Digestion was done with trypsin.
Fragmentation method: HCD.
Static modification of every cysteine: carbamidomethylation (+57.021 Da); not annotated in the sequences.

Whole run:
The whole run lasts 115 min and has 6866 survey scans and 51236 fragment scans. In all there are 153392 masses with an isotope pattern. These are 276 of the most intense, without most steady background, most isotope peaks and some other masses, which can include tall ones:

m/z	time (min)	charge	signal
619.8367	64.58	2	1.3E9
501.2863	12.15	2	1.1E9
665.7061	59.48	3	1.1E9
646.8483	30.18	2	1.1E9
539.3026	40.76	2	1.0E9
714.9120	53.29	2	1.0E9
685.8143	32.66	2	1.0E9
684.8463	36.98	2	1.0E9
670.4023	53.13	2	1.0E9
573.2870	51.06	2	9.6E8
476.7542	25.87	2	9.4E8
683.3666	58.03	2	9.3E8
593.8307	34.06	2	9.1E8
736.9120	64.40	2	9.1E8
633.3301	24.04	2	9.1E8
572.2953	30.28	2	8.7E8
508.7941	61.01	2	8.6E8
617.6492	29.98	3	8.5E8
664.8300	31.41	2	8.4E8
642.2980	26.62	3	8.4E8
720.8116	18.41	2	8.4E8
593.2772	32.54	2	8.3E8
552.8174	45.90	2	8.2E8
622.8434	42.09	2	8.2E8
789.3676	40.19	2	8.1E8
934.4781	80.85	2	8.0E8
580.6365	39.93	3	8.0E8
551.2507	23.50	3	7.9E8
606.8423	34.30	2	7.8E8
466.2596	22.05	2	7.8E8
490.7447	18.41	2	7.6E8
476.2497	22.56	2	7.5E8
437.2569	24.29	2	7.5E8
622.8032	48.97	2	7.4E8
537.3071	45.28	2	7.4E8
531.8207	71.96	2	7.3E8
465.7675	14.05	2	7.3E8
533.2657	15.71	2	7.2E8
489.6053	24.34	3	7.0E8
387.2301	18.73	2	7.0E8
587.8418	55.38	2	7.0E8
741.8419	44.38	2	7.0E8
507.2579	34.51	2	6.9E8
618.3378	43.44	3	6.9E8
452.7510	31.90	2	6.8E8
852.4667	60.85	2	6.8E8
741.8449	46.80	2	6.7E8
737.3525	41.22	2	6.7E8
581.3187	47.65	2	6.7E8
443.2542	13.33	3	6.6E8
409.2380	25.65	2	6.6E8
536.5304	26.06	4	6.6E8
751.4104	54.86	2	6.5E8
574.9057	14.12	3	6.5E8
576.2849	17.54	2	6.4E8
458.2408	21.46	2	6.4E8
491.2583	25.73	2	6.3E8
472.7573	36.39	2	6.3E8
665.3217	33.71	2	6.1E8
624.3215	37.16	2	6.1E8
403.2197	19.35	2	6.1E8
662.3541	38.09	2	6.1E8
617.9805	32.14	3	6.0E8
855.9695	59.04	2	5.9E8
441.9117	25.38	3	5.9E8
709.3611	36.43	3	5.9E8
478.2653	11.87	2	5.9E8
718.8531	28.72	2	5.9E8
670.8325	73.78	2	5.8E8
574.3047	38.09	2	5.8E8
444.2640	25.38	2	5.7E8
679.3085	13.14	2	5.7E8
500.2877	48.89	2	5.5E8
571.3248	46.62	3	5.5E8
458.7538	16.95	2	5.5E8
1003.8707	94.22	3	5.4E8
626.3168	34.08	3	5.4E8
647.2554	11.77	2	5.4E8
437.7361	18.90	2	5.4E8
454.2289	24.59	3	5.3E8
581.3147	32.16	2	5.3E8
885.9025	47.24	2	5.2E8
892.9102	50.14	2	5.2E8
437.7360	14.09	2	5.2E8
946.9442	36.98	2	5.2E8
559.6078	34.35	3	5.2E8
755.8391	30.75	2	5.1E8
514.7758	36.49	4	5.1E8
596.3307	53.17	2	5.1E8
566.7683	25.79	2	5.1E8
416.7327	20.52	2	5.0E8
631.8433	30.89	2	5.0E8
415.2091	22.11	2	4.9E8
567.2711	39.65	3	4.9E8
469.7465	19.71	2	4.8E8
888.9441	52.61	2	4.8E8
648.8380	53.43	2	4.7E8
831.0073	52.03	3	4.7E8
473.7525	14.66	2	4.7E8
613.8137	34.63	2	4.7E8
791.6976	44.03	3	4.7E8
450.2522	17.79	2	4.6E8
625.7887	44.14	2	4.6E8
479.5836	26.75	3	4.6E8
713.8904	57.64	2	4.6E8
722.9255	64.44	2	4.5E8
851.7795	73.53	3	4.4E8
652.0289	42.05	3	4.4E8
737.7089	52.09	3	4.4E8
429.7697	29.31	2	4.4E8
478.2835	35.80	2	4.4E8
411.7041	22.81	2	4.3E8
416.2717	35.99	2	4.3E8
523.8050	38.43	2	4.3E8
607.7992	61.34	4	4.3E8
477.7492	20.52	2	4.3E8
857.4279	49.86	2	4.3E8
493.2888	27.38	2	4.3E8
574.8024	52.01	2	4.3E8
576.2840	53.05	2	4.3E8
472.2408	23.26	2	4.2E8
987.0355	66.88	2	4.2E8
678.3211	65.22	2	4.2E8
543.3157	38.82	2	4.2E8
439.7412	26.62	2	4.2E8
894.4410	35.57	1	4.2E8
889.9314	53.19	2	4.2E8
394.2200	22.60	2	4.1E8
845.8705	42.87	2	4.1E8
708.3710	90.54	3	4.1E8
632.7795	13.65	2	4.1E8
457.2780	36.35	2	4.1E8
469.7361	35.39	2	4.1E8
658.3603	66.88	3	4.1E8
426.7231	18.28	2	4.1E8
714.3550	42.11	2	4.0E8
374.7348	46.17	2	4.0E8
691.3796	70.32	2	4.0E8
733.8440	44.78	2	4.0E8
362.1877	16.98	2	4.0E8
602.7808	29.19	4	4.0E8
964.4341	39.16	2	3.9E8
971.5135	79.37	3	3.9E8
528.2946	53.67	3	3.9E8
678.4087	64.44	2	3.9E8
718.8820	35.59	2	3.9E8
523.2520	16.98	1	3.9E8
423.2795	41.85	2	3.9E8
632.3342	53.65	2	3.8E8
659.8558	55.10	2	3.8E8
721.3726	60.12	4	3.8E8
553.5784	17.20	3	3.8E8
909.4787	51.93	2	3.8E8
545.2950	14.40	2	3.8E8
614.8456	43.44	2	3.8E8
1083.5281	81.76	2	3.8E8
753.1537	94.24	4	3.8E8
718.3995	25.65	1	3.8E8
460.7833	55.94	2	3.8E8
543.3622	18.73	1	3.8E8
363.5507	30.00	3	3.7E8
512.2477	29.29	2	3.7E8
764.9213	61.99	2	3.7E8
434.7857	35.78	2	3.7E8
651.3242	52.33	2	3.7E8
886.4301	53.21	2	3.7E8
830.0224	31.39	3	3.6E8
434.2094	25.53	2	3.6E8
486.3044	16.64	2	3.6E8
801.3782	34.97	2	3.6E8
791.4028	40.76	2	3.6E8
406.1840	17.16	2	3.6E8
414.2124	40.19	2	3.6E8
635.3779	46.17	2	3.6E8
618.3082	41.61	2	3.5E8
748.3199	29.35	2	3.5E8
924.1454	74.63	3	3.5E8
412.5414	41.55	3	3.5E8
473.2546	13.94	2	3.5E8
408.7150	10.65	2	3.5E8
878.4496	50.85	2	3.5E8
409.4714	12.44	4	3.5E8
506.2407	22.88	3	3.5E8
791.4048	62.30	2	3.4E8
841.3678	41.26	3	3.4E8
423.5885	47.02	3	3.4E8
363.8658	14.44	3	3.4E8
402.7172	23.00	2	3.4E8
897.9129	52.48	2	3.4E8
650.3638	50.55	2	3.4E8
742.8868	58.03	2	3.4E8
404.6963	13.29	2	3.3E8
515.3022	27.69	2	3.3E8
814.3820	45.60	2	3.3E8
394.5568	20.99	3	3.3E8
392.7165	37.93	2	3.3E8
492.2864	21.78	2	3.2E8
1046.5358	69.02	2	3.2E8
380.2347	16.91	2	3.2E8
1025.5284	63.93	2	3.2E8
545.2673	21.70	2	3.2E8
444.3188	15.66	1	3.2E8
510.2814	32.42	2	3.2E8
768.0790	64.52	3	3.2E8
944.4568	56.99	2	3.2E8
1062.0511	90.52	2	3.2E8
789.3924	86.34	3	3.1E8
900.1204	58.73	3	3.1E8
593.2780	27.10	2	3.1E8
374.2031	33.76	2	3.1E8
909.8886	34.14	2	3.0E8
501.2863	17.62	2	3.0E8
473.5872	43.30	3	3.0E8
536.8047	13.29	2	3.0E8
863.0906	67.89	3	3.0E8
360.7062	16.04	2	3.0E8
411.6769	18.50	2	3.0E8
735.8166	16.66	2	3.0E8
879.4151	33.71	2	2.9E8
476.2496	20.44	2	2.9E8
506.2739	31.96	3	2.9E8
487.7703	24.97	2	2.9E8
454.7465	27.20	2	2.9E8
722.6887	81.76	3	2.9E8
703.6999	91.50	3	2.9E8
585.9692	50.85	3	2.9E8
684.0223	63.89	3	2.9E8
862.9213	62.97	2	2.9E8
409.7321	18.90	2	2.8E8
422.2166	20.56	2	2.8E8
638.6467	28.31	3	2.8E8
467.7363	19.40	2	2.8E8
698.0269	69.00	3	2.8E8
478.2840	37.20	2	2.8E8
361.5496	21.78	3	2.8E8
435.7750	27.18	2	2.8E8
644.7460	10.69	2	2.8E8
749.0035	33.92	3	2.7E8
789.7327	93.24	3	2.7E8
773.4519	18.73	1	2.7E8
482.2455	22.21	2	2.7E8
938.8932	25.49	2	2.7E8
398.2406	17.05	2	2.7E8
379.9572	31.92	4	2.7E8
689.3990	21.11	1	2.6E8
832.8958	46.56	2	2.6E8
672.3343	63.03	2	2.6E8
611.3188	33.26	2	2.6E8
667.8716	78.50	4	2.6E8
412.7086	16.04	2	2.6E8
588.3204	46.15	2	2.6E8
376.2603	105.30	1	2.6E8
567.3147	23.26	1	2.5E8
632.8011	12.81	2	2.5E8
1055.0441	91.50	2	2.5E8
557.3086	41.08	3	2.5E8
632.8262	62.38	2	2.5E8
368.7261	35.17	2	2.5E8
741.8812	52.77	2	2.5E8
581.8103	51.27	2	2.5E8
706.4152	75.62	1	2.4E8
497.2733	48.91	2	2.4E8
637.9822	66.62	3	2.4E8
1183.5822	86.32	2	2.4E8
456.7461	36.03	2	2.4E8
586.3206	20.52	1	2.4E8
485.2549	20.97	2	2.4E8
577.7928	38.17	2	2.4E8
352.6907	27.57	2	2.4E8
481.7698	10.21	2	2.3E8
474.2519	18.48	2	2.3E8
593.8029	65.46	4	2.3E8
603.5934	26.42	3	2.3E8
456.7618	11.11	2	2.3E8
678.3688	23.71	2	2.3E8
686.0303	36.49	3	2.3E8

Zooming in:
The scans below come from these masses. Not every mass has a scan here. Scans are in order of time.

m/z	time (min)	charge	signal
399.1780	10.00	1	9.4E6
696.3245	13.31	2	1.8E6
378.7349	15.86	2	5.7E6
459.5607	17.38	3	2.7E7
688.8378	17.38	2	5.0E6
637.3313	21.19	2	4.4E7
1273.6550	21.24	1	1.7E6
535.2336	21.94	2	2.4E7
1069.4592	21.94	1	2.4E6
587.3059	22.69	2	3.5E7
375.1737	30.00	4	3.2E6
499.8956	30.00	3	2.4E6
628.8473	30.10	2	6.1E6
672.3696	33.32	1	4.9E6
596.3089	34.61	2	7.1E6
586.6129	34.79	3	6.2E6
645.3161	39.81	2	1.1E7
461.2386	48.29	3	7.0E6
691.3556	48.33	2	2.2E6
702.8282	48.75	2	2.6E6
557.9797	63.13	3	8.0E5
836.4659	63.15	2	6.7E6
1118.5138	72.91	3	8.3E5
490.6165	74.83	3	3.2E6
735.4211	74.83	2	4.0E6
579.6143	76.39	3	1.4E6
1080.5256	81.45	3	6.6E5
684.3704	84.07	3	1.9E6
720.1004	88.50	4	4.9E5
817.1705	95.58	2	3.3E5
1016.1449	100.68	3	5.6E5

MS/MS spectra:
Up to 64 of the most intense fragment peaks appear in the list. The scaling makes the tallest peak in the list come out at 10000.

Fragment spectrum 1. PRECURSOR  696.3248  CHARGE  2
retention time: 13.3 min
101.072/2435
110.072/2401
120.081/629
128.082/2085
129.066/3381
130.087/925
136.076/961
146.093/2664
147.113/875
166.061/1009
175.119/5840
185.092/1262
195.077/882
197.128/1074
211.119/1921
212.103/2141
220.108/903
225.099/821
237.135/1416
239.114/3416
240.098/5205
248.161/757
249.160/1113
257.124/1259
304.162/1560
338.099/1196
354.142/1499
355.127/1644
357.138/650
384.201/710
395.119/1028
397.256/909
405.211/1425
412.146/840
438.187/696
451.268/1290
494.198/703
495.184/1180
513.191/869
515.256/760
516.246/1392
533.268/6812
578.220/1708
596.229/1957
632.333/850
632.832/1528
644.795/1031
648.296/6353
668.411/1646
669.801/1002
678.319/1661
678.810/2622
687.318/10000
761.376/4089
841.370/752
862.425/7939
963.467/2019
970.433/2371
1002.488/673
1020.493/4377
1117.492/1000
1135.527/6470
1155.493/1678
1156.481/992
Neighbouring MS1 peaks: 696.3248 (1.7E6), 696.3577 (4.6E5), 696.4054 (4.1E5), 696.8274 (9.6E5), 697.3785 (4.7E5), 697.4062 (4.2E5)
Ions assigned: 175.119 [y1], 304.162 [y2], 405.211 [y3], 533.268 [y4], 648.296 [y5], 761.376 [y6], 862.425 [y7], 963.467 [y8], 1020.493 [y9], 1135.527 [y10], 257.124 [b2], 515.256 [y4-H2O], 516.246 [y4-NH3], 1002.488 [y9-H2O], 239.114 [b2-H2O], 240.098 [b2-NH3], 354.142 [b3-H2O], 355.127 [b3-NH3], 412.146 [b4-NH3], 513.191 [b5-NH3], 841.370 [b8-H2O], 101.072 [a1], 687.318 [precursor-H2O(2+)]
Putative peptide: QQDGTTLDQTER
Posterior probability: 99%

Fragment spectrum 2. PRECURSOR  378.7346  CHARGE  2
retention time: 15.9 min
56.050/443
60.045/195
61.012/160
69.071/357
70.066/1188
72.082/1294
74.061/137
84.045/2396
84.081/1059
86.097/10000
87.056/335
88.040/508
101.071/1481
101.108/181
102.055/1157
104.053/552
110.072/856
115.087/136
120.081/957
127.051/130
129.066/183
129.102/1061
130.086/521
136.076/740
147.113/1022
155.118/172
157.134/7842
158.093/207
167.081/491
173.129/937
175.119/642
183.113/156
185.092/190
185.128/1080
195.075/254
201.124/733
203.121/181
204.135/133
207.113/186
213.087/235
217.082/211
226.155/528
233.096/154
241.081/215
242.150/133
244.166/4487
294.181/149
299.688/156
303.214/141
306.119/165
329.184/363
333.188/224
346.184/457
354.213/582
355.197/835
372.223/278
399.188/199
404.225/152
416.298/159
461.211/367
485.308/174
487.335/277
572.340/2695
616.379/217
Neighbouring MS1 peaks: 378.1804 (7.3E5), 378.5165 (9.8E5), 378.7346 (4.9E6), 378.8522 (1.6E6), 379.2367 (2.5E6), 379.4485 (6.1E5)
Ions assigned: 147.113 [y1], 244.166 [y2], 372.223 [y3], 485.308 [y4], 572.340 [y5], 185.128 [b2], 129.102 [y1-H2O], 130.086 [y1-NH3], 226.155 [y2-H2O], 354.213 [y3-H2O], 355.197 [y3-NH3], 157.134 [a2], 173.129 [internal-IS-CO], 183.113 [internal-IS-H2O], 201.124 [internal-IS], 242.150 [internal-IQ], 329.184 [internal-SIQ], 60.045 [Imm-S], 70.066 [Imm-P], 84.045 [Imm-Q-NH3], 84.081 [Imm-K-NH3], 86.097 [Imm-L/I], 101.071 [Imm-Q], 101.108 [Imm-K]
Putative peptide: AISIQPK
Posterior probability: 98%

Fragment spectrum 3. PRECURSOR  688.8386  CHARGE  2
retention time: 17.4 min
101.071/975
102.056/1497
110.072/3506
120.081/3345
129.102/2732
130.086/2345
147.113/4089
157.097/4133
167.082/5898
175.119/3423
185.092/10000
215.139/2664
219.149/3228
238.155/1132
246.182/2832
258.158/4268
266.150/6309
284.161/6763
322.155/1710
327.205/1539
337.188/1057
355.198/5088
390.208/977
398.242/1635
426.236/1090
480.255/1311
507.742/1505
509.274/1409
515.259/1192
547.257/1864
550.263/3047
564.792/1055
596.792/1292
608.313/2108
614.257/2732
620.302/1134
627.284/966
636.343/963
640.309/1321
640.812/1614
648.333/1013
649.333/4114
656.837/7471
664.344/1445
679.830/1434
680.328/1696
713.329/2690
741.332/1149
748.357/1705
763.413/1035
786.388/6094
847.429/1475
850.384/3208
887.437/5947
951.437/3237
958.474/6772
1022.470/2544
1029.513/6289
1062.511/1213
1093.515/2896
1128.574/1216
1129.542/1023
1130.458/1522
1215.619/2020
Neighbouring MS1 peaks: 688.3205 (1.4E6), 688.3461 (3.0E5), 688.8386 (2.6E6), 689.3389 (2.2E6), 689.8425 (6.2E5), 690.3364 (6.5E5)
Ions assigned: 175.119 [y1], 322.155 [y2], 614.257 [y4], 713.329 [y5], 850.384 [y6], 951.437 [y7], 1022.470 [y8], 1093.515 [y9], 547.257 [y9(2+)], 596.792 [y10(2+)], 640.309 [y11(2+)], 185.092 [b2], 284.161 [b3], 355.198 [b4], 426.236 [b5], 664.344 [b7], 763.413 [b8], 258.158 [y2-CH4SO], 550.263 [y4-CH4SO], 649.333 [y5-CH4SO], 786.388 [y6-CH4SO], 887.437 [y7-CH4SO], 958.474 [y8-CH4SO], 1029.513 [y9-CH4SO], 515.259 [y9-CH4SO(2+)], 1128.574 [y10-CH4SO], 564.792 [y10-CH4SO(2+)], 1215.619 [y11-CH4SO], 608.313 [y11-CH4SO(2+)], 167.082 [b2-H2O], 266.150 [b3-H2O], 337.188 [b4-H2O], 509.274 [b6-H2O], 157.097 [a2], 327.205 [a4], 398.242 [a5], 636.343 [a7], 656.837 [precursor-CH4SO(2+)], 679.830 [precursor-H2O(2+)], 680.328 [precursor-NH3(2+)], 102.056 [Imm-E], 110.072 [Imm-H], 640.812 [y11(2+) isotope]
Putative peptide: PSVAATHVYEM(ox)R
Posterior probability: 99%

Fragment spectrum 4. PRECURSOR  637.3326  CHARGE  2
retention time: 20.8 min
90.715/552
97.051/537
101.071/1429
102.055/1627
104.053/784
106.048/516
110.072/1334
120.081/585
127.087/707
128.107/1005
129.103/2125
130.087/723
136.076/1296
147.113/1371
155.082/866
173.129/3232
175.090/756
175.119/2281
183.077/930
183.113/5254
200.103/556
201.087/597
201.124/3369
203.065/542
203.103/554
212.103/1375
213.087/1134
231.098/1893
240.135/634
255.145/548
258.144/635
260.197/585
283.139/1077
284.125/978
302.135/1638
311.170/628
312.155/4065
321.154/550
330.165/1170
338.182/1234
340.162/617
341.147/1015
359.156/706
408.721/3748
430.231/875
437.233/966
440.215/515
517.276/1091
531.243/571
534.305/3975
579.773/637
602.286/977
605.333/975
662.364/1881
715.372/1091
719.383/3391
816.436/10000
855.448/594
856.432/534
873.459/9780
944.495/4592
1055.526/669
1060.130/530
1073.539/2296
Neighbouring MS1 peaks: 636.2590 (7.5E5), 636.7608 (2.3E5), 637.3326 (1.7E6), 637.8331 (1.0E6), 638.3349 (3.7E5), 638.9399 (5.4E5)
Ions assigned: 175.119 [y1], 338.182 [y2], 534.305 [y4], 662.364 [y6], 719.383 [y7], 816.436 [y8], 408.721 [y8(2+)], 873.459 [y9], 437.233 [y9(2+)], 944.495 [y10], 1073.539 [y11], 201.124 [b2], 330.165 [b3], 321.154 [y2-NH3], 517.276 [y4-NH3], 856.432 [y9-NH3], 1055.526 [y11-H2O], 183.113 [b2-H2O], 312.155 [b3-H2O], 440.215 [b5-H2O], 173.129 [a2], 127.087 [internal-GP-CO], 155.082 [internal-GP], 183.077 [internal-EA-H2O], 201.087 [internal-EA], 203.103 [internal-TE-CO], 212.103 [internal-GPG], 213.087 [internal-TE-H2O], 231.098 [internal-TE], 283.139 [internal-AGPG], 284.125 [internal-TEA-H2O], 302.135 [internal-TEA], 359.156 [internal-TEAG], 102.055 [Imm-E], 136.076 [Imm-Y]
Putative peptide: VTEAGPGGAPVYR
Posterior probability: 99%

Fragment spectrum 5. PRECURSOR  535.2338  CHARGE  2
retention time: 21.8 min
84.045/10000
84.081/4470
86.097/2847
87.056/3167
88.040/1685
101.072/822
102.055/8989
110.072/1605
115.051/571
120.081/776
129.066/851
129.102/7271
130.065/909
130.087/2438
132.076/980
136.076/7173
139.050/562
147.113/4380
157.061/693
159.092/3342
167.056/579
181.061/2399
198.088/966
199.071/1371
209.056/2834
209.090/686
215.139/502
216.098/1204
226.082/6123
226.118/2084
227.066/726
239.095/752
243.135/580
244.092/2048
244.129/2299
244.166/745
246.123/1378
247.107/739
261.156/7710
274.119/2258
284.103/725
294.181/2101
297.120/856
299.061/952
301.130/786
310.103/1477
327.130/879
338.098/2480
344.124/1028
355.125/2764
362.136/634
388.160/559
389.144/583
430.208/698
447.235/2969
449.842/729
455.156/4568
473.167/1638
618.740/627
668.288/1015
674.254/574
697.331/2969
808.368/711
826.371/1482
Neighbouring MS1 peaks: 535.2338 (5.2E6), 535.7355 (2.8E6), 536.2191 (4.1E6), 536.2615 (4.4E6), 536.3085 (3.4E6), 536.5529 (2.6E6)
Ions assigned: 147.113 [y1], 261.156 [y2], 447.235 [y3], 697.331 [y5], 826.371 [y6], 244.092 [b2], 129.102 [y1-H2O], 130.087 [y1-NH3], 244.129 [y2-NH3], 430.208 [y3-NH3], 808.368 [y6-H2O], 226.082 [b2-H2O], 227.066 [b2-NH3], 355.125 [b3-H2O], 102.055 [a1], 216.098 [a2], 246.123 [internal-SW-CO], 274.119 [internal-SW], 301.130 [internal-WN], 388.160 [internal-SWN], 84.045 [Imm-E-H2O], 84.081 [Imm-K-NH3], 87.056 [Imm-N], 136.076 [Imm-Y], 159.092 [Imm-W]
Putative peptide: ENEYSWNK
Posterior probability: 99%

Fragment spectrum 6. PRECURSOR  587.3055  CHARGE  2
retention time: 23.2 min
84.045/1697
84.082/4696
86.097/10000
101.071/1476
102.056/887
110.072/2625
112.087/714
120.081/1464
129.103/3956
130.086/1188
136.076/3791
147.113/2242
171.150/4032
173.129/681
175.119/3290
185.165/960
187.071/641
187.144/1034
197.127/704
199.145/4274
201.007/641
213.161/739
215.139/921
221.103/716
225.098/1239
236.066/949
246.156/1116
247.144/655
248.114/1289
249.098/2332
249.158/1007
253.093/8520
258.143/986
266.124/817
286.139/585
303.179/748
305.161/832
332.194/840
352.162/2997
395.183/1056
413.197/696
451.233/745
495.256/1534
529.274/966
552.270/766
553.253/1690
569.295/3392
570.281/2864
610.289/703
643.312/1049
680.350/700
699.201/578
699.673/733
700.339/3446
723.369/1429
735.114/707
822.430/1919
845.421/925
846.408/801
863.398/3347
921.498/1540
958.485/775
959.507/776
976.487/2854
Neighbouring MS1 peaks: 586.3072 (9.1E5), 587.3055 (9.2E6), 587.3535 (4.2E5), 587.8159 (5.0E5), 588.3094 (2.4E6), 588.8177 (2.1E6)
Ions assigned: 147.113 [y1], 332.194 [y3], 495.256 [y4], 610.289 [y5], 723.369 [y6], 822.430 [y7], 921.498 [y8], 253.093 [b2], 352.162 [b3], 451.233 [b4], 129.103 [y1-H2O], 130.086 [y1-NH3], 258.143 [y2-NH3], 225.098 [a2], 84.045 [Imm-Q-NH3], 84.082 [Imm-K-NH3], 86.097 [Imm-L/I], 101.071 [Imm-Q], 110.072 [Imm-H], 136.076 [Imm-Y]
Putative peptide: DHVVLDYGQK
Posterior probability: 90%

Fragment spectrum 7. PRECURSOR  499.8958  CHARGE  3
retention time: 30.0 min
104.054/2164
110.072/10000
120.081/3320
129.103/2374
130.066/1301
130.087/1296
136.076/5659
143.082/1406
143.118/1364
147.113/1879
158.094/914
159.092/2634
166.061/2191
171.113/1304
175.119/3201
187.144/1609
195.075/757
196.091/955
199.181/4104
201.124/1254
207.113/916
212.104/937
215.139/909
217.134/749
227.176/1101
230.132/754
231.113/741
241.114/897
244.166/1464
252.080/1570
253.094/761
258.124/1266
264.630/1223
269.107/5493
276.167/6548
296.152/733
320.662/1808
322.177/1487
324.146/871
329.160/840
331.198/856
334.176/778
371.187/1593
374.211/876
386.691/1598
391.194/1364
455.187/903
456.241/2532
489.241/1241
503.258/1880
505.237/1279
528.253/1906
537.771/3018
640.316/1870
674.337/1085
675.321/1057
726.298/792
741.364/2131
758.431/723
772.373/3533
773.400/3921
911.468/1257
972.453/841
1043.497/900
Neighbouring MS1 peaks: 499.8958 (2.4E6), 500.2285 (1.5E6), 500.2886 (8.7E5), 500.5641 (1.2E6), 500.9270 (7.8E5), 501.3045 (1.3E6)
Ions assigned: 175.119 [y1], 276.167 [y2], 391.194 [y3], 528.253 [y4], 264.630 [y4(2+)], 675.321 [y5], 772.373 [y6], 386.691 [y6(2+)], 972.453 [y8], 1043.497 [y9], 269.107 [b2], 455.187 [b3], 726.298 [b6], 158.094 [y1-NH3], 329.160 [y5-H2O(2+)], 241.114 [a2], 143.082 [internal-AA], 253.094 [internal-HD], 258.124 [internal-WA], 296.152 [internal-HW-CO], 324.146 [internal-HW], 104.054 [Imm-M], 110.072 [Imm-H], 120.081 [Imm-F], 159.092 [Imm-W]
Putative peptide: MHWAAEPFHDTR
Posterior probability: 99%

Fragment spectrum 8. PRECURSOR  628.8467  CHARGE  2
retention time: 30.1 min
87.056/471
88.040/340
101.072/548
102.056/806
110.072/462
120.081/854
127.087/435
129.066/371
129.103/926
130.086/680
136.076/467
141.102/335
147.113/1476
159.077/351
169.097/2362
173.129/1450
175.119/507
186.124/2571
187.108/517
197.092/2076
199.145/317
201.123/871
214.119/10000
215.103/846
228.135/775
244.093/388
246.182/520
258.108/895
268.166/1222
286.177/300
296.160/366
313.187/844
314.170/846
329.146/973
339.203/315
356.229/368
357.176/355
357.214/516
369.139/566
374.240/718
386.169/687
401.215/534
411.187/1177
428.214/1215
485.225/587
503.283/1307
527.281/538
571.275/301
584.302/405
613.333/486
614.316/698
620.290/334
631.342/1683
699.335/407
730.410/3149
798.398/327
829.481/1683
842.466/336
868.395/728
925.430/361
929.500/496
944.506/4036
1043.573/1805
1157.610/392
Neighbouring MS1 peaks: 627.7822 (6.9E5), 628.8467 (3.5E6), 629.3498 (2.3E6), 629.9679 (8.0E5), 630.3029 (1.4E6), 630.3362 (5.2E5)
Ions assigned: 147.113 [y1], 246.182 [y2], 374.240 [y3], 503.283 [y4], 631.342 [y5], 730.410 [y6], 829.481 [y7], 944.506 [y8], 1043.573 [y9], 1157.610 [y10], 214.119 [b2], 313.187 [b3], 428.214 [b4], 527.281 [b5], 129.103 [y1-H2O], 130.086 [y1-NH3], 356.229 [y3-H2O], 357.214 [y3-NH3], 613.333 [y5-H2O], 614.316 [y5-NH3], 197.092 [b2-NH3], 296.160 [b3-NH3], 411.187 [b4-NH3], 186.124 [a2], 187.108 [internal-VD-CO], 199.145 [internal-VV], 215.103 [internal-VD], 228.135 [internal-VQ], 258.108 [internal-QE], 314.170 [internal-VDV], 329.146 [internal-NVD], 357.176 [internal-VQE], 386.169 [internal-QEQ], 87.056 [Imm-N], 88.040 [Imm-D], 101.072 [Imm-Q], 102.056 [Imm-E]
Putative peptide: VNVDVVQEQVK
Posterior probability: 99%

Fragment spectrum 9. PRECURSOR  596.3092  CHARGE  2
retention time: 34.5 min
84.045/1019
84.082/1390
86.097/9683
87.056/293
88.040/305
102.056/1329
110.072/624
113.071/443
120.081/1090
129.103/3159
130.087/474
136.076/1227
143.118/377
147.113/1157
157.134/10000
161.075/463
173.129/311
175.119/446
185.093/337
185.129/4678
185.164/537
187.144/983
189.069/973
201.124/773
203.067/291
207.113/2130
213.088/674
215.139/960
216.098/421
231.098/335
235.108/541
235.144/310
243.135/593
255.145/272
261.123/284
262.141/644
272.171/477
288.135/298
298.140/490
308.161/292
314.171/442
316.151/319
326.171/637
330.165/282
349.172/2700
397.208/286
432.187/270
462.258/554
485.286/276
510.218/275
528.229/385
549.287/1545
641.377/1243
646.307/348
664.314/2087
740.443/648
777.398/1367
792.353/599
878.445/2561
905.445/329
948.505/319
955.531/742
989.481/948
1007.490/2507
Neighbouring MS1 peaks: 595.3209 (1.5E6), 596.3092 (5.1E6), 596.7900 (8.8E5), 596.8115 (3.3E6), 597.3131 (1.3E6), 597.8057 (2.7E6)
Ions assigned: 147.113 [y1], 262.141 [y2], 349.172 [y3], 462.258 [y4], 549.287 [y5], 664.314 [y6], 777.398 [y7], 878.445 [y8], 1007.490 [y9], 185.129 [b2], 314.171 [b3], 129.103 [y1-H2O], 130.087 [y1-NH3], 646.307 [y6-H2O], 989.481 [y9-H2O], 397.208 [b4-H2O], 157.134 [a2], 173.129 [internal-SI-CO], 187.144 [internal-TL-CO], 201.124 [internal-SI], 203.067 [internal-DS], 213.088 [internal-ET-H2O], 215.139 [internal-TL], 231.098 [internal-ET], 243.135 [internal-LE], 298.140 [internal-LDS-H2O], 316.151 [internal-LDS], 330.165 [internal-TLD], 84.045 [Imm-E-H2O], 84.082 [Imm-K-NH3], 86.097 [Imm-L/I], 88.040 [Imm-D], 102.056 [Imm-E]
Putative peptide: ALETLDSISDK
Posterior probability: 99%
Further peaks fit a co-eluting peptide: SFSGAVGVNVPR [z=2] - 175.119 [y1], 235.108 [b2], 272.171 [y2], 485.286 [y4], 641.377 [y6], 740.443 [y7], 955.531 [y10]

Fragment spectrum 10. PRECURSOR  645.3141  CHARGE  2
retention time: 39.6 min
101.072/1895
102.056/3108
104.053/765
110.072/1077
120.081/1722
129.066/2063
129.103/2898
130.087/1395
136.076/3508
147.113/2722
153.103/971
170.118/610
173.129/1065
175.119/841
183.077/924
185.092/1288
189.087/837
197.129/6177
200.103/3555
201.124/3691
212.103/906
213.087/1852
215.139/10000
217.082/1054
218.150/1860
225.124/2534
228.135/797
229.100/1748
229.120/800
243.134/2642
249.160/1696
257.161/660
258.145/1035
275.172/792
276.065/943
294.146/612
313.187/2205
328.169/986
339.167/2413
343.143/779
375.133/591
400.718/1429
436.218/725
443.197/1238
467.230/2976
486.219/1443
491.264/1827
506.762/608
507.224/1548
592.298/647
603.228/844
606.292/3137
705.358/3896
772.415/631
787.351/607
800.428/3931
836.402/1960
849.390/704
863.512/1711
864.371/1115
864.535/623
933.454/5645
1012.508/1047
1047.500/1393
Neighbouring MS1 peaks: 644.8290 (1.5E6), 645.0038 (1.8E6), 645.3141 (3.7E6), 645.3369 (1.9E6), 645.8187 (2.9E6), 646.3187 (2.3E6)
Ions assigned: 147.113 [y1], 218.150 [y2], 491.264 [y4], 606.292 [y5], 705.358 [y6], 836.402 [y7], 933.454 [y8], 467.230 [y8(2+)], 1047.500 [y9], 243.134 [b2], 129.103 [y1-H2O], 130.087 [y1-NH3], 201.124 [y2-NH3], 225.124 [b2-H2O], 339.167 [b3-H2O], 436.218 [b4-H2O], 102.056 [a1], 215.139 [a2], 212.103 [internal-NP], 228.135 [internal-IN], 229.100 [internal-PM], 276.065 [internal-DC], 328.169 [internal-PMV], 343.143 [internal-NPM], 375.133 [internal-VDC], 443.197 [internal-PMVD], 603.228 [internal-PMVDC], 104.053 [Imm-M]
Putative peptide: EINPMVDCIAK
Posterior probability: 99%

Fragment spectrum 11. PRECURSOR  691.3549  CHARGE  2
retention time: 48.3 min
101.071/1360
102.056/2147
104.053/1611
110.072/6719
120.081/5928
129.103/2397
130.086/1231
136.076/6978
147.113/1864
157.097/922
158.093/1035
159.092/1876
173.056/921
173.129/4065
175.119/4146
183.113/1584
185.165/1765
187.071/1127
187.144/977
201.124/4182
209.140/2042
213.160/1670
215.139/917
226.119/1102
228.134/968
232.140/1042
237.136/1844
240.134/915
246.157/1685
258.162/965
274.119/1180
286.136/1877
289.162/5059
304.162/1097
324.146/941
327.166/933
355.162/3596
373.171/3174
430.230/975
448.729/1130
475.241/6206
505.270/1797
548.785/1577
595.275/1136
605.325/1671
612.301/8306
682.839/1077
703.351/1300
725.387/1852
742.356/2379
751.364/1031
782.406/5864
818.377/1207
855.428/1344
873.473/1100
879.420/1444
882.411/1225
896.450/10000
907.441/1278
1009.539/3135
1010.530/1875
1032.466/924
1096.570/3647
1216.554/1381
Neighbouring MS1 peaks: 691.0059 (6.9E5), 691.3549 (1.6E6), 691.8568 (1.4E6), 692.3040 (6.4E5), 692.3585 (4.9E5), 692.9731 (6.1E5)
Ions assigned: 175.119 [y1], 232.140 [y2], 289.162 [y3], 475.241 [y4], 612.301 [y5], 725.387 [y6], 782.406 [y7], 896.450 [y8], 448.729 [y8(2+)], 1009.539 [y9], 505.270 [y9(2+)], 1096.570 [y10], 548.785 [y10(2+)], 605.325 [y11(2+)], 173.056 [b2], 286.136 [b3], 373.171 [b4], 158.093 [y1-NH3], 595.275 [y5-NH3], 879.420 [y8-NH3], 355.162 [b4-H2O], 682.839 [precursor-NH3(2+)], 173.129 [internal-LS-CO], 183.113 [internal-LS-H2O], 201.124 [internal-LS], 228.134 [internal-LN], 324.146 [internal-HW], 110.072 [Imm-H], 159.092 [Imm-W]
Putative peptide: GDLSLNGIHWGGR
Posterior probability: 99%
Further peaks fit a co-eluting peptide: HVINYDLPSDVDEYVHR [z=3] - 237.136 [b2], 703.351 [y5], 742.356 [b6], 818.377 [y6], 1216.554 [y10]

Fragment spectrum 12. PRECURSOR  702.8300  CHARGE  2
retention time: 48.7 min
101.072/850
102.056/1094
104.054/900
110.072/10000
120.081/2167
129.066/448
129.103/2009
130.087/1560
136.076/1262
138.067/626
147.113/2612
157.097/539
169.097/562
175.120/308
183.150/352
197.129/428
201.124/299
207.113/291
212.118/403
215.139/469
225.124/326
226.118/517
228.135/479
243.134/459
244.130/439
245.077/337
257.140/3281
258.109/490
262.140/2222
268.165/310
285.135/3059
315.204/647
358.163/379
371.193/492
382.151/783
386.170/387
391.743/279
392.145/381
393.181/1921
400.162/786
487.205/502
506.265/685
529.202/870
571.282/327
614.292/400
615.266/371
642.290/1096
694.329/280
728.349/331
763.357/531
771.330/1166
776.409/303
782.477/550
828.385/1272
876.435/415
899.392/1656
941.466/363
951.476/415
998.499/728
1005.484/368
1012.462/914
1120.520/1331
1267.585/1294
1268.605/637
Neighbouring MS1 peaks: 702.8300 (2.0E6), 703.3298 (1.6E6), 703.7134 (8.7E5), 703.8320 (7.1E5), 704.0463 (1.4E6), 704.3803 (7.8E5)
Ions assigned: 147.113 [y1], 262.140 [y2], 393.181 [y3], 506.265 [y4], 1005.484 [y8], 1120.520 [y9], 1267.585 [y10], 285.135 [b2], 400.162 [b3], 529.202 [b4], 642.290 [b5], 771.330 [b6], 386.170 [b6(2+)], 899.392 [b7], 129.103 [y1-H2O], 130.087 [y1-NH3], 244.130 [y2-H2O], 382.151 [b3-H2O], 257.140 [a2], 614.292 [a5], 215.139 [internal-EL-CO], 225.124 [internal-EL-H2O], 243.134 [internal-EL], 245.077 [internal-DE], 258.109 [internal-EQ], 358.163 [internal-DEL], 371.193 [internal-LEQ], 392.145 [internal-FDE], 487.205 [internal-DELE], 101.072 [Imm-Q], 102.056 [Imm-E], 104.054 [Imm-M], 110.072 [Imm-H], 120.081 [Imm-F]
Putative peptide: HFDELEQIMDK
Posterior probability: 99%

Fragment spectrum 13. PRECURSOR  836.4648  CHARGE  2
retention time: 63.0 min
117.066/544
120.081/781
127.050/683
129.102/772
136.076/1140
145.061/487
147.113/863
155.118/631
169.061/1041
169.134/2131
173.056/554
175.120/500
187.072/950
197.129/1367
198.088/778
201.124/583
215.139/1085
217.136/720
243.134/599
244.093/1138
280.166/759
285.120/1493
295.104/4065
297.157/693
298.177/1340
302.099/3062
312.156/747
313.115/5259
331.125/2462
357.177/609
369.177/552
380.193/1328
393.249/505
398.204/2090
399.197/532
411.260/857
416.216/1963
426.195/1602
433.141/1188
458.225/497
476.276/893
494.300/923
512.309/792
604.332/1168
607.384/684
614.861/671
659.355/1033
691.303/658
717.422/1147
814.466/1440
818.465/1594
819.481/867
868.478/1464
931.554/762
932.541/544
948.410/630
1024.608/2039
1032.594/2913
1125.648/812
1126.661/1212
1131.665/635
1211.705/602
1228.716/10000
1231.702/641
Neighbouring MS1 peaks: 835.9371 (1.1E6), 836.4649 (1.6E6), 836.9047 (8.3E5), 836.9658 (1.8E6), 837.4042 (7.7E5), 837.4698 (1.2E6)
Ions assigned: 147.113 [y1], 476.276 [y4], 604.332 [y5], 717.422 [y6], 818.465 [y7], 931.554 [y8], 1032.594 [y9], 1131.665 [y10], 1228.716 [y11], 614.861 [y11(2+)], 187.072 [b2], 244.093 [b3], 331.125 [b4], 129.102 [y1-H2O], 1211.705 [y11-NH3], 169.061 [b2-H2O], 313.115 [b4-H2O], 426.195 [b5-H2O], 117.066 [internal-GS-CO], 127.050 [internal-GS-H2O], 145.061 [internal-GS], 169.134 [internal-PV-CO], 197.129 [internal-PV], 201.124 [internal-SI], 215.139 [internal-TL], 280.166 [internal-SIP-H2O], 298.177 [internal-SIP], 357.177 [internal-IQD], 411.260 [internal-IPVT], 458.225 [internal-TIQD], 512.309 [internal-PVTLT]
Putative peptide: EGGSIPVTLTIQDLTK
Posterior probability: 99%

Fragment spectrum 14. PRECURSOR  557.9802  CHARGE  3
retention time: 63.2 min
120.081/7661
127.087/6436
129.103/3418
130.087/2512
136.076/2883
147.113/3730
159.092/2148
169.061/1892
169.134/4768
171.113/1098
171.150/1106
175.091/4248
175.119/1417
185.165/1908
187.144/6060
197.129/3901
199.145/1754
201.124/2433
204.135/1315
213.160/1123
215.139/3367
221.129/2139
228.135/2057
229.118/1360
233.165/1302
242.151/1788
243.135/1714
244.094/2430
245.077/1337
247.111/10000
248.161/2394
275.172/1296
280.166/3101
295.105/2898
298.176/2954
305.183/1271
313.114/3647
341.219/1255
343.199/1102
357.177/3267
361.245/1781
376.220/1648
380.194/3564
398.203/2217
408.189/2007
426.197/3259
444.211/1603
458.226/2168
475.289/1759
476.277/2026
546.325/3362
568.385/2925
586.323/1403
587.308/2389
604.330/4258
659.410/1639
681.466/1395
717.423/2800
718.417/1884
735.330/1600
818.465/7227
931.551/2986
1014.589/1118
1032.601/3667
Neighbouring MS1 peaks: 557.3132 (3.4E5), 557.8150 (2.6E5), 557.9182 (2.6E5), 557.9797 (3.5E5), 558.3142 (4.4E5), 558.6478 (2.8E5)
Same neutral mass as scan 13, in a different charge state and at about the same time. Shared peaks include scan 13's b3, y1, y4, y5, y6, y7, y8 and y9.
Ions assigned: 147.113 [y1], 248.161 [y2], 361.245 [y3], 476.277 [y4], 604.330 [y5], 717.423 [y6], 818.465 [y7], 931.551 [y8], 1032.601 [y9], 244.094 [b3], 444.211 [b5], 129.103 [y1-H2O], 130.087 [y1-NH3], 586.323 [y5-H2O], 587.308 [y5-NH3], 1014.589 [y9-H2O], 169.061 [b2-H2O], 313.114 [b4-H2O], 426.197 [b5-H2O], 280.166 [internal-SIP-H2O], 298.176 [internal-SIP], 343.199 [internal-TIQ], 357.177 [internal-IQD], 458.226 [internal-TIQD]
Putative peptide: EGGSIPVTLTIQDLTK
Posterior probability: 99%

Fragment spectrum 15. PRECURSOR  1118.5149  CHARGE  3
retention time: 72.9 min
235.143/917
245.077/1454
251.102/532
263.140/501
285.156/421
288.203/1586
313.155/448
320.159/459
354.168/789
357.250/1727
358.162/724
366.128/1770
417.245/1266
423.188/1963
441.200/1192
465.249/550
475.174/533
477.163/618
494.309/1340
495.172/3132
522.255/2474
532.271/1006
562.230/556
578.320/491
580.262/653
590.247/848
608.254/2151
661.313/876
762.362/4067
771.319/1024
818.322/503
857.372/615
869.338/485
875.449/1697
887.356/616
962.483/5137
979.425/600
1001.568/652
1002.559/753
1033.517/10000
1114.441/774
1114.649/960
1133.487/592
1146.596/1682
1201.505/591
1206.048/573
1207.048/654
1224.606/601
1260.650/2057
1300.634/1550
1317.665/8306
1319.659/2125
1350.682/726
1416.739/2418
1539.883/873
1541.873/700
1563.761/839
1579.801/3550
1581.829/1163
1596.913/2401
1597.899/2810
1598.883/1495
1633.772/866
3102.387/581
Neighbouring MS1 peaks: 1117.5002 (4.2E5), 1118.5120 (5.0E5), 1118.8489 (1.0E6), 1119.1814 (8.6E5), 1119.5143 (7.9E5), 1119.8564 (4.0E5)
Ions assigned: 288.203 [y2], 417.245 [y3], 532.271 [y4], 661.313 [y5], 762.362 [y6], 875.449 [y7], 962.483 [y8], 1033.517 [y9], 1146.596 [y10], 1260.650 [y11], 1317.665 [y12], 1416.739 [y13], 1579.801 [y14], 1633.772 [y29(2+)], 251.102 [b2], 366.128 [b3], 495.172 [b4], 608.254 [b5], 771.319 [b6], 1201.505 [b10], 1300.634 [y12-NH3], 477.163 [b4-H2O], 590.247 [b5-H2O], 580.262 [a5], 235.143 [internal-VY-CO], 245.077 [internal-DE], 263.140 [internal-VY], 285.156 [internal-GNI], 320.159 [internal-YVG], 358.162 [internal-DEI]
Putative peptide: SYDEIYNQTSGDNTSVYVGNIASLTEDEIR
Posterior probability: 99%

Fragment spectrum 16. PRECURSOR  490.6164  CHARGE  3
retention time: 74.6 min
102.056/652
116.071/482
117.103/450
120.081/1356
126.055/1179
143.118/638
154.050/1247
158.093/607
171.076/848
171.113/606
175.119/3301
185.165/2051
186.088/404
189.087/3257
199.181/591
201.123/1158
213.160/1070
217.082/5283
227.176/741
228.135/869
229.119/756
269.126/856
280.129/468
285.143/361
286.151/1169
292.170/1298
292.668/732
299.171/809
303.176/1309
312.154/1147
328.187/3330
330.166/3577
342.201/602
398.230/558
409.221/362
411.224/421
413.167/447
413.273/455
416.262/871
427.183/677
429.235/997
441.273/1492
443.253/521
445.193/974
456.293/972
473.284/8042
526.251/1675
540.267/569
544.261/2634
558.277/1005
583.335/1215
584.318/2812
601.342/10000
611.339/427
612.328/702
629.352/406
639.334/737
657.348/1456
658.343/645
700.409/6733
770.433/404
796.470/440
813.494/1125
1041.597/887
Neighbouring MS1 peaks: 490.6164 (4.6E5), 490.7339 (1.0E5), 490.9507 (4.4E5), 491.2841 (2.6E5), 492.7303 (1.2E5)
Ions assigned: 175.119 [y1], 303.176 [y2], 416.262 [y3], 473.284 [y4], 601.342 [y5], 700.409 [y6], 813.494 [y7], 1041.597 [y9], 217.082 [b2], 330.166 [b3], 429.235 [b4], 544.261 [b5], 657.348 [b6], 770.433 [b7], 158.093 [y1-NH3], 286.151 [y2-NH3], 584.318 [y5-NH3], 796.470 [y7-NH3], 312.154 [b3-H2O], 411.224 [b4-H2O], 526.251 [b5-H2O], 639.334 [b6-H2O], 189.087 [a2], 629.352 [a6], 143.118 [internal-GL-CO], 171.113 [internal-GL], 185.165 [internal-IV-CO], 186.088 [internal-QG], 199.181 [internal-IL-CO], 201.123 [internal-DI-CO], 213.160 [internal-IV], 227.176 [internal-IL], 228.135 [internal-VQ], 229.119 [internal-DI], 299.171 [internal-QGL], 328.187 [internal-IVD], 342.201 [internal-EIV], 441.273 [internal-IVDI], 102.056 [Imm-E]
Putative peptide: SEIVDILVQGLQR
Posterior probability: 99%

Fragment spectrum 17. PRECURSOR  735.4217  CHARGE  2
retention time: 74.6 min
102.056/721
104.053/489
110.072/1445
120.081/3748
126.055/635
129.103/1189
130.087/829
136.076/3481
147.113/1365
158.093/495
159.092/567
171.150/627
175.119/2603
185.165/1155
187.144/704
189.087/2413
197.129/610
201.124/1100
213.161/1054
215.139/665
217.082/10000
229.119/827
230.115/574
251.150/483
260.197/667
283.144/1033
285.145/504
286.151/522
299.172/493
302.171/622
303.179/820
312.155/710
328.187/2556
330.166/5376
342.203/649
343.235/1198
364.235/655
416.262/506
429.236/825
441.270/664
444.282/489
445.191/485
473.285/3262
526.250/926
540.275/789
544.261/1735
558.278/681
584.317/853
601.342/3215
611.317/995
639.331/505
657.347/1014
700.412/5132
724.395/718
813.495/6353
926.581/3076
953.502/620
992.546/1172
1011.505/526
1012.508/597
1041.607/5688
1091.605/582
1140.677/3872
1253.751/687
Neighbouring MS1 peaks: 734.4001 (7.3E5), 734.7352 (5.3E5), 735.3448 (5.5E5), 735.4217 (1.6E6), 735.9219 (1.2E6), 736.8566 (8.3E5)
The same neutral mass as scan 16, at another charge and at about the same time. Recurring here: scan 16's y1, y2, y3, y4, y5, y6, y7 and y9.
Ions assigned: 175.119 [y1], 303.179 [y2], 416.262 [y3], 473.285 [y4], 601.342 [y5], 700.412 [y6], 813.495 [y7], 926.581 [y8], 1041.607 [y9], 1140.677 [y10], 1253.751 [y11], 217.082 [b2], 330.166 [b3], 429.236 [b4], 544.261 [b5], 657.347 [b6], 158.093 [y1-NH3], 286.151 [y2-NH3], 584.317 [y5-NH3], 312.155 [b3-H2O], 526.250 [b5-H2O], 639.331 [b6-H2O], 189.087 [a2], 302.171 [a3], 185.165 [internal-IV-CO], 201.124 [internal-DI-CO], 213.161 [internal-IV], 229.119 [internal-DI], 299.172 [internal-QGL], 328.187 [internal-IVD], 342.203 [internal-EIV], 441.270 [internal-IVDI], 102.056 [Imm-E]
Putative peptide: SEIVDILVQGLQR
Posterior probability: 99%

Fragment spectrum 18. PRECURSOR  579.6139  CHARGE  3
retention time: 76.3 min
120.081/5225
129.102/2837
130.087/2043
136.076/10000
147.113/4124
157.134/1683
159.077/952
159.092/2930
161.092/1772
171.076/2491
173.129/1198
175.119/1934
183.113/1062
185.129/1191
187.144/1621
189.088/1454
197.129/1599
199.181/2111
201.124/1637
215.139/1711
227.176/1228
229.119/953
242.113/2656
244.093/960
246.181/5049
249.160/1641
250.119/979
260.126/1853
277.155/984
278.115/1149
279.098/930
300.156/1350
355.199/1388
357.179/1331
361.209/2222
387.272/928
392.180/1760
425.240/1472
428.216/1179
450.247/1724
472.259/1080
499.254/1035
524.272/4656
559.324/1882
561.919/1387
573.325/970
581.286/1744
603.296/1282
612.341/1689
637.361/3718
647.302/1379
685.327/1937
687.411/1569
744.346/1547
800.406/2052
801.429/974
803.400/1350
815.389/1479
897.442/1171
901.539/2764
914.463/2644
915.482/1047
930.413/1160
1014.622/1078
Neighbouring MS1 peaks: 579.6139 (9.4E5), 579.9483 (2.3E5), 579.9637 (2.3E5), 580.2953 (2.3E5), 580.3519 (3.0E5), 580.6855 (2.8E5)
Ions assigned: 147.113 [y1], 246.181 [y2], 361.209 [y3], 524.272 [y4], 637.361 [y5], 914.463 [y7], 189.088 [b2], 260.126 [b3], 129.102 [y1-H2O], 130.087 [y1-NH3], 897.442 [y7-NH3], 171.076 [b2-H2O], 242.113 [b3-H2O], 355.199 [b4-H2O], 161.092 [a2], 157.134 [internal-AI-CO], 159.077 [internal-SA], 185.129 [internal-AI], 187.144 [internal-IT-CO], 197.129 [internal-IT-H2O], 215.139 [internal-IT], 249.160 [internal-YL-CO], 250.119 [internal-NY-CO], 277.155 [internal-YL], 278.115 [internal-NY], 279.098 [internal-YD], 392.180 [internal-LYD], 136.076 [Imm-Y]
Putative peptide: TSAITSMMNYLYDVK
Posterior probability: 99%

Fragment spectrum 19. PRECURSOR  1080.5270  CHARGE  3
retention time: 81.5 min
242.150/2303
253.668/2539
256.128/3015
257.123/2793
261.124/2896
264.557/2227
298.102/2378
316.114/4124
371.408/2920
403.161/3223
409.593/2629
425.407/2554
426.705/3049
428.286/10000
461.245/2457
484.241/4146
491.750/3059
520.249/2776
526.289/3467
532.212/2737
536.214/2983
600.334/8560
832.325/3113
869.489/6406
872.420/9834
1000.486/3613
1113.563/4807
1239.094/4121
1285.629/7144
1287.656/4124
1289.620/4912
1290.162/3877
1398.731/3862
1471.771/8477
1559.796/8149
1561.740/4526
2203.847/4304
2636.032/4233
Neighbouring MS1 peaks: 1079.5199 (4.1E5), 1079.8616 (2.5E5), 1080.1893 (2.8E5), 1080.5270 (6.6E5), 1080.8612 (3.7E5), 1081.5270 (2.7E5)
Ions assigned: 428.286 [y4], 872.420 [y8], 1000.486 [y9], 1113.563 [y10], 1285.629 [y12], 1398.731 [y13], 256.128 [b3], 491.750 [y9-H2O(2+)], 1289.620 [y23-NH3(2+)], 298.102 [internal-GEE-H2O], 316.114 [internal-GEE], 484.241 [internal-PASID]
Putative peptide: SAPASIDYVEDSLAQQYLDGLQGEEEPLAK selected as M+3
Posterior probability: 60%

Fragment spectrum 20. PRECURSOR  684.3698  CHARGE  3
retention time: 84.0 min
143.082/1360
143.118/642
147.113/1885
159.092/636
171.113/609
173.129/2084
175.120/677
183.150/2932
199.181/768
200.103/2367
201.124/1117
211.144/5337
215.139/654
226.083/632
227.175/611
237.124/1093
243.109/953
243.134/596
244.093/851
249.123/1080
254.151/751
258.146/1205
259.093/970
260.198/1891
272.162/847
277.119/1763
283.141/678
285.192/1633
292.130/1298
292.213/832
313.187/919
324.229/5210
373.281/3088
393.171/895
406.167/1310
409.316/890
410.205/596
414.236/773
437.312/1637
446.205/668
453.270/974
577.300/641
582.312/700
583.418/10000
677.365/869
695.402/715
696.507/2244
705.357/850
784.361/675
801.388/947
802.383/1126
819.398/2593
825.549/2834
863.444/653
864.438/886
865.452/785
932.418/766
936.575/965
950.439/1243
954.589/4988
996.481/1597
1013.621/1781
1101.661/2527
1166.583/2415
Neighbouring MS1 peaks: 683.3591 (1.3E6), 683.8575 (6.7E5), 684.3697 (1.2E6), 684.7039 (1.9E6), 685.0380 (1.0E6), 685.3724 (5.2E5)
Ions assigned: 147.113 [y1], 260.198 [y2], 373.281 [y3], 583.418 [y5], 292.213 [y5(2+)], 696.507 [y6], 825.549 [y7], 954.589 [y8], 1101.661 [y9], 143.082 [b2], 200.103 [b3], 313.187 [b4], 414.236 [b5], 577.300 [b6], 705.357 [b7], 819.398 [b8], 950.439 [b9], 936.575 [y8-H2O], 801.388 [b8-H2O], 802.383 [b8-NH3], 285.192 [a4], 677.365 [a7], 143.118 [internal-GL-CO], 171.113 [internal-GL], 183.150 [internal-LP-CO], 199.181 [internal-II-CO], 211.144 [internal-LP], 215.139 [internal-LT], 227.175 [internal-II], 243.109 [internal-QN], 243.134 [internal-EL], 249.123 [internal-FE-CO], 254.151 [internal-GLT-H2O], 259.093 [internal-EE], 272.162 [internal-GLT], 277.119 [internal-FE], 292.130 [internal-YQ], 324.229 [internal-LPI], 437.312 [internal-LPII], 453.270 [internal-ELPI]
Putative peptide: AAGLTYQNMFEELPIIIK
Posterior probability: 99%

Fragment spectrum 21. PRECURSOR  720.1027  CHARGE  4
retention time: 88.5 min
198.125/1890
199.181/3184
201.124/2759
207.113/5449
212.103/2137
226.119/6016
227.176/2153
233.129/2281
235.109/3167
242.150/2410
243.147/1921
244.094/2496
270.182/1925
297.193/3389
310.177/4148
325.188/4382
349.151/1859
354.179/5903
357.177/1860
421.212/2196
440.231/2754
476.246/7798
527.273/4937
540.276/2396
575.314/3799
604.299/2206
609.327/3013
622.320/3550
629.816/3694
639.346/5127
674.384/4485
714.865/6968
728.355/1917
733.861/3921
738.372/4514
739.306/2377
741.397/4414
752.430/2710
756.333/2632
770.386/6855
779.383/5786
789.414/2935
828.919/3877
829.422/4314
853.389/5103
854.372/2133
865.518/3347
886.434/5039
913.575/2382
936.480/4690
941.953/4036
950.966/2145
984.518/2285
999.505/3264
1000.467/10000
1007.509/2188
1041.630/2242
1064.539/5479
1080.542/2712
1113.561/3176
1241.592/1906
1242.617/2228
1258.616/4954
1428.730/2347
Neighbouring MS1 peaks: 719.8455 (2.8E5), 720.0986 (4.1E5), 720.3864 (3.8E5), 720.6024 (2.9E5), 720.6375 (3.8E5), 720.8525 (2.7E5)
Ions assigned: 310.177 [y2], 609.327 [y5], 738.372 [y6], 1000.467 [y8], 1113.561 [y9], 1241.592 [y10], 733.861 [y12(2+)], 235.109 [b2], 349.151 [b3], 756.333 [b6], 853.389 [b7], 421.212 [y3-H2O], 739.306 [b6-NH3], 207.113 [a2], 212.103 [internal-PGG], 325.188 [internal-PGGI], 354.179 [internal-PQQ]
Putative peptide: AYNPYFPGGIISMPQQLFDEGIEYK
Posterior probability: 90%
Further peaks fit a co-eluting peptide: SAGPINVILLQDVEGIGHQFDVVSVDR [z=4] - 476.246 [y4], 540.276 [b6], 575.314 [y5], 639.346 [b7], 674.384 [y6], 752.430 [b8], 789.414 [y7], 865.518 [b9], 936.480 [y8], 1064.539 [y9], 1258.616 [y11], 1428.730 [y13]

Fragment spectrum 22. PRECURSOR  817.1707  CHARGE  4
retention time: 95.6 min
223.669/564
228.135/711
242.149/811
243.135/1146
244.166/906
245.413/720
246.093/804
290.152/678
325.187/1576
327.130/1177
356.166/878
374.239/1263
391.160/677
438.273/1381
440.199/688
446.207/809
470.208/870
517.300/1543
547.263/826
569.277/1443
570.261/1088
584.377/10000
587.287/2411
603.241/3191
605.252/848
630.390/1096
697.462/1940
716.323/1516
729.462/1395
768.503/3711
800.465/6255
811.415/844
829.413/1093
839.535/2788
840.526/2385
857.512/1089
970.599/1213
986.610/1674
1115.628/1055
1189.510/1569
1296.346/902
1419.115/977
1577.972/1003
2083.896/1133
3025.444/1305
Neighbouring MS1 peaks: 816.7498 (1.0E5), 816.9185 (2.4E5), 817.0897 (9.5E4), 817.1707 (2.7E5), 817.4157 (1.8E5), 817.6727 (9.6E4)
Ions assigned: 374.239 [y3], 244.166 [y4(2+)], 584.377 [y5], 697.462 [y6], 768.503 [y7], 839.535 [y8], 986.610 [y9], 243.135 [b2], 587.287 [b5], 1189.510 [b10], 356.166 [b3-H2O], 470.208 [b4-H2O], 569.277 [b5-H2O], 570.261 [b5-NH3], 228.135 [internal-LN], 246.093 [internal-MN], 290.152 [internal-FAA], 325.187 [internal-PLN], 327.130 [internal-PDN], 391.160 [internal-NFE], 438.273 [internal-IPLN], 603.241 [internal-PDNFE], 716.323 [internal-PDNFEI]
Putative peptide: ELMNVPDNFEILFMQGGGTGQFAAIPLNLK selected as M+1
Posterior probability: 90%

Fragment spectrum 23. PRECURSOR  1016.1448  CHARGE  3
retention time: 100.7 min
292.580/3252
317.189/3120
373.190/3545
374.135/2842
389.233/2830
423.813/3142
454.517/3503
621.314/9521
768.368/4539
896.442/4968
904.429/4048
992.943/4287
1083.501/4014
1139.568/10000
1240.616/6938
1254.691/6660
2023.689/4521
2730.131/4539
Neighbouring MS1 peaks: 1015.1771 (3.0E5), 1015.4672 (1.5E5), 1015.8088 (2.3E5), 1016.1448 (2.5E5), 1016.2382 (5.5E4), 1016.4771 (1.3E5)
Ions assigned: 621.314 [y4], 768.368 [y5], 896.442 [y6], 1139.568 [y9], 1240.616 [y10], 373.190 [internal-QFP]
Putative peptide: SPYSDSNALDHFLDELTGSVQFPYWR selected as M+2
Posterior probability: 60%

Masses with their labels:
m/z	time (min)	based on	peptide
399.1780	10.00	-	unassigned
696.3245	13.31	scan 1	QQDGTTLDQTER
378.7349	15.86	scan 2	AISIQPK
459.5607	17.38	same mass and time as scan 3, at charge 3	PSVAATHVYEM(ox)R
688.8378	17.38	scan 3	PSVAATHVYEM(ox)R
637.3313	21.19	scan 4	VTEAGPGGAPVYR
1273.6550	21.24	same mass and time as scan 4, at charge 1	VTEAGPGGAPVYR
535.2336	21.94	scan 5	ENEYSWNK
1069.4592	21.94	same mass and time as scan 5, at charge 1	ENEYSWNK
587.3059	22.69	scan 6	DHVVLDYGQK
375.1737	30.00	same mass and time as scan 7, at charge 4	MHWAAEPFHDTR
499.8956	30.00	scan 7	MHWAAEPFHDTR
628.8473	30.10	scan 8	VNVDVVQEQVK
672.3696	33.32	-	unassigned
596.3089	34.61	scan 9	ALETLDSISDK
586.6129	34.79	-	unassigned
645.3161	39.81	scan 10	EINPMVDCIAK
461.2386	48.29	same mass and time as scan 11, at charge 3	GDLSLNGIHWGGR
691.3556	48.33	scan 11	GDLSLNGIHWGGR
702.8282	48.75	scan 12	HFDELEQIMDK
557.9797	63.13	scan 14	EGGSIPVTLTIQDLTK
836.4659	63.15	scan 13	EGGSIPVTLTIQDLTK
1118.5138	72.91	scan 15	SYDEIYNQTSGDNTSVYVGNIASLTEDEIR
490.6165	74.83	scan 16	SEIVDILVQGLQR
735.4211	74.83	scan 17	SEIVDILVQGLQR
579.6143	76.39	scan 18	TSAITSMMNYLYDVK
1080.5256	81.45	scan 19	SAPASIDYVEDSLAQQYLDGLQGEEEPLAK selected as M+3 (uncertain)
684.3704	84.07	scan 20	AAGLTYQNMFEELPIIIK
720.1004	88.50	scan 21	AYNPYFPGGIISMPQQLFDEGIEYK
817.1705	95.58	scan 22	ELMNVPDNFEILFMQGGGTGQFAAIPLNLK selected as M+1
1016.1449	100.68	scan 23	SPYSDSNALDHFLDELTGSVQFPYWR selected as M+2 (uncertain)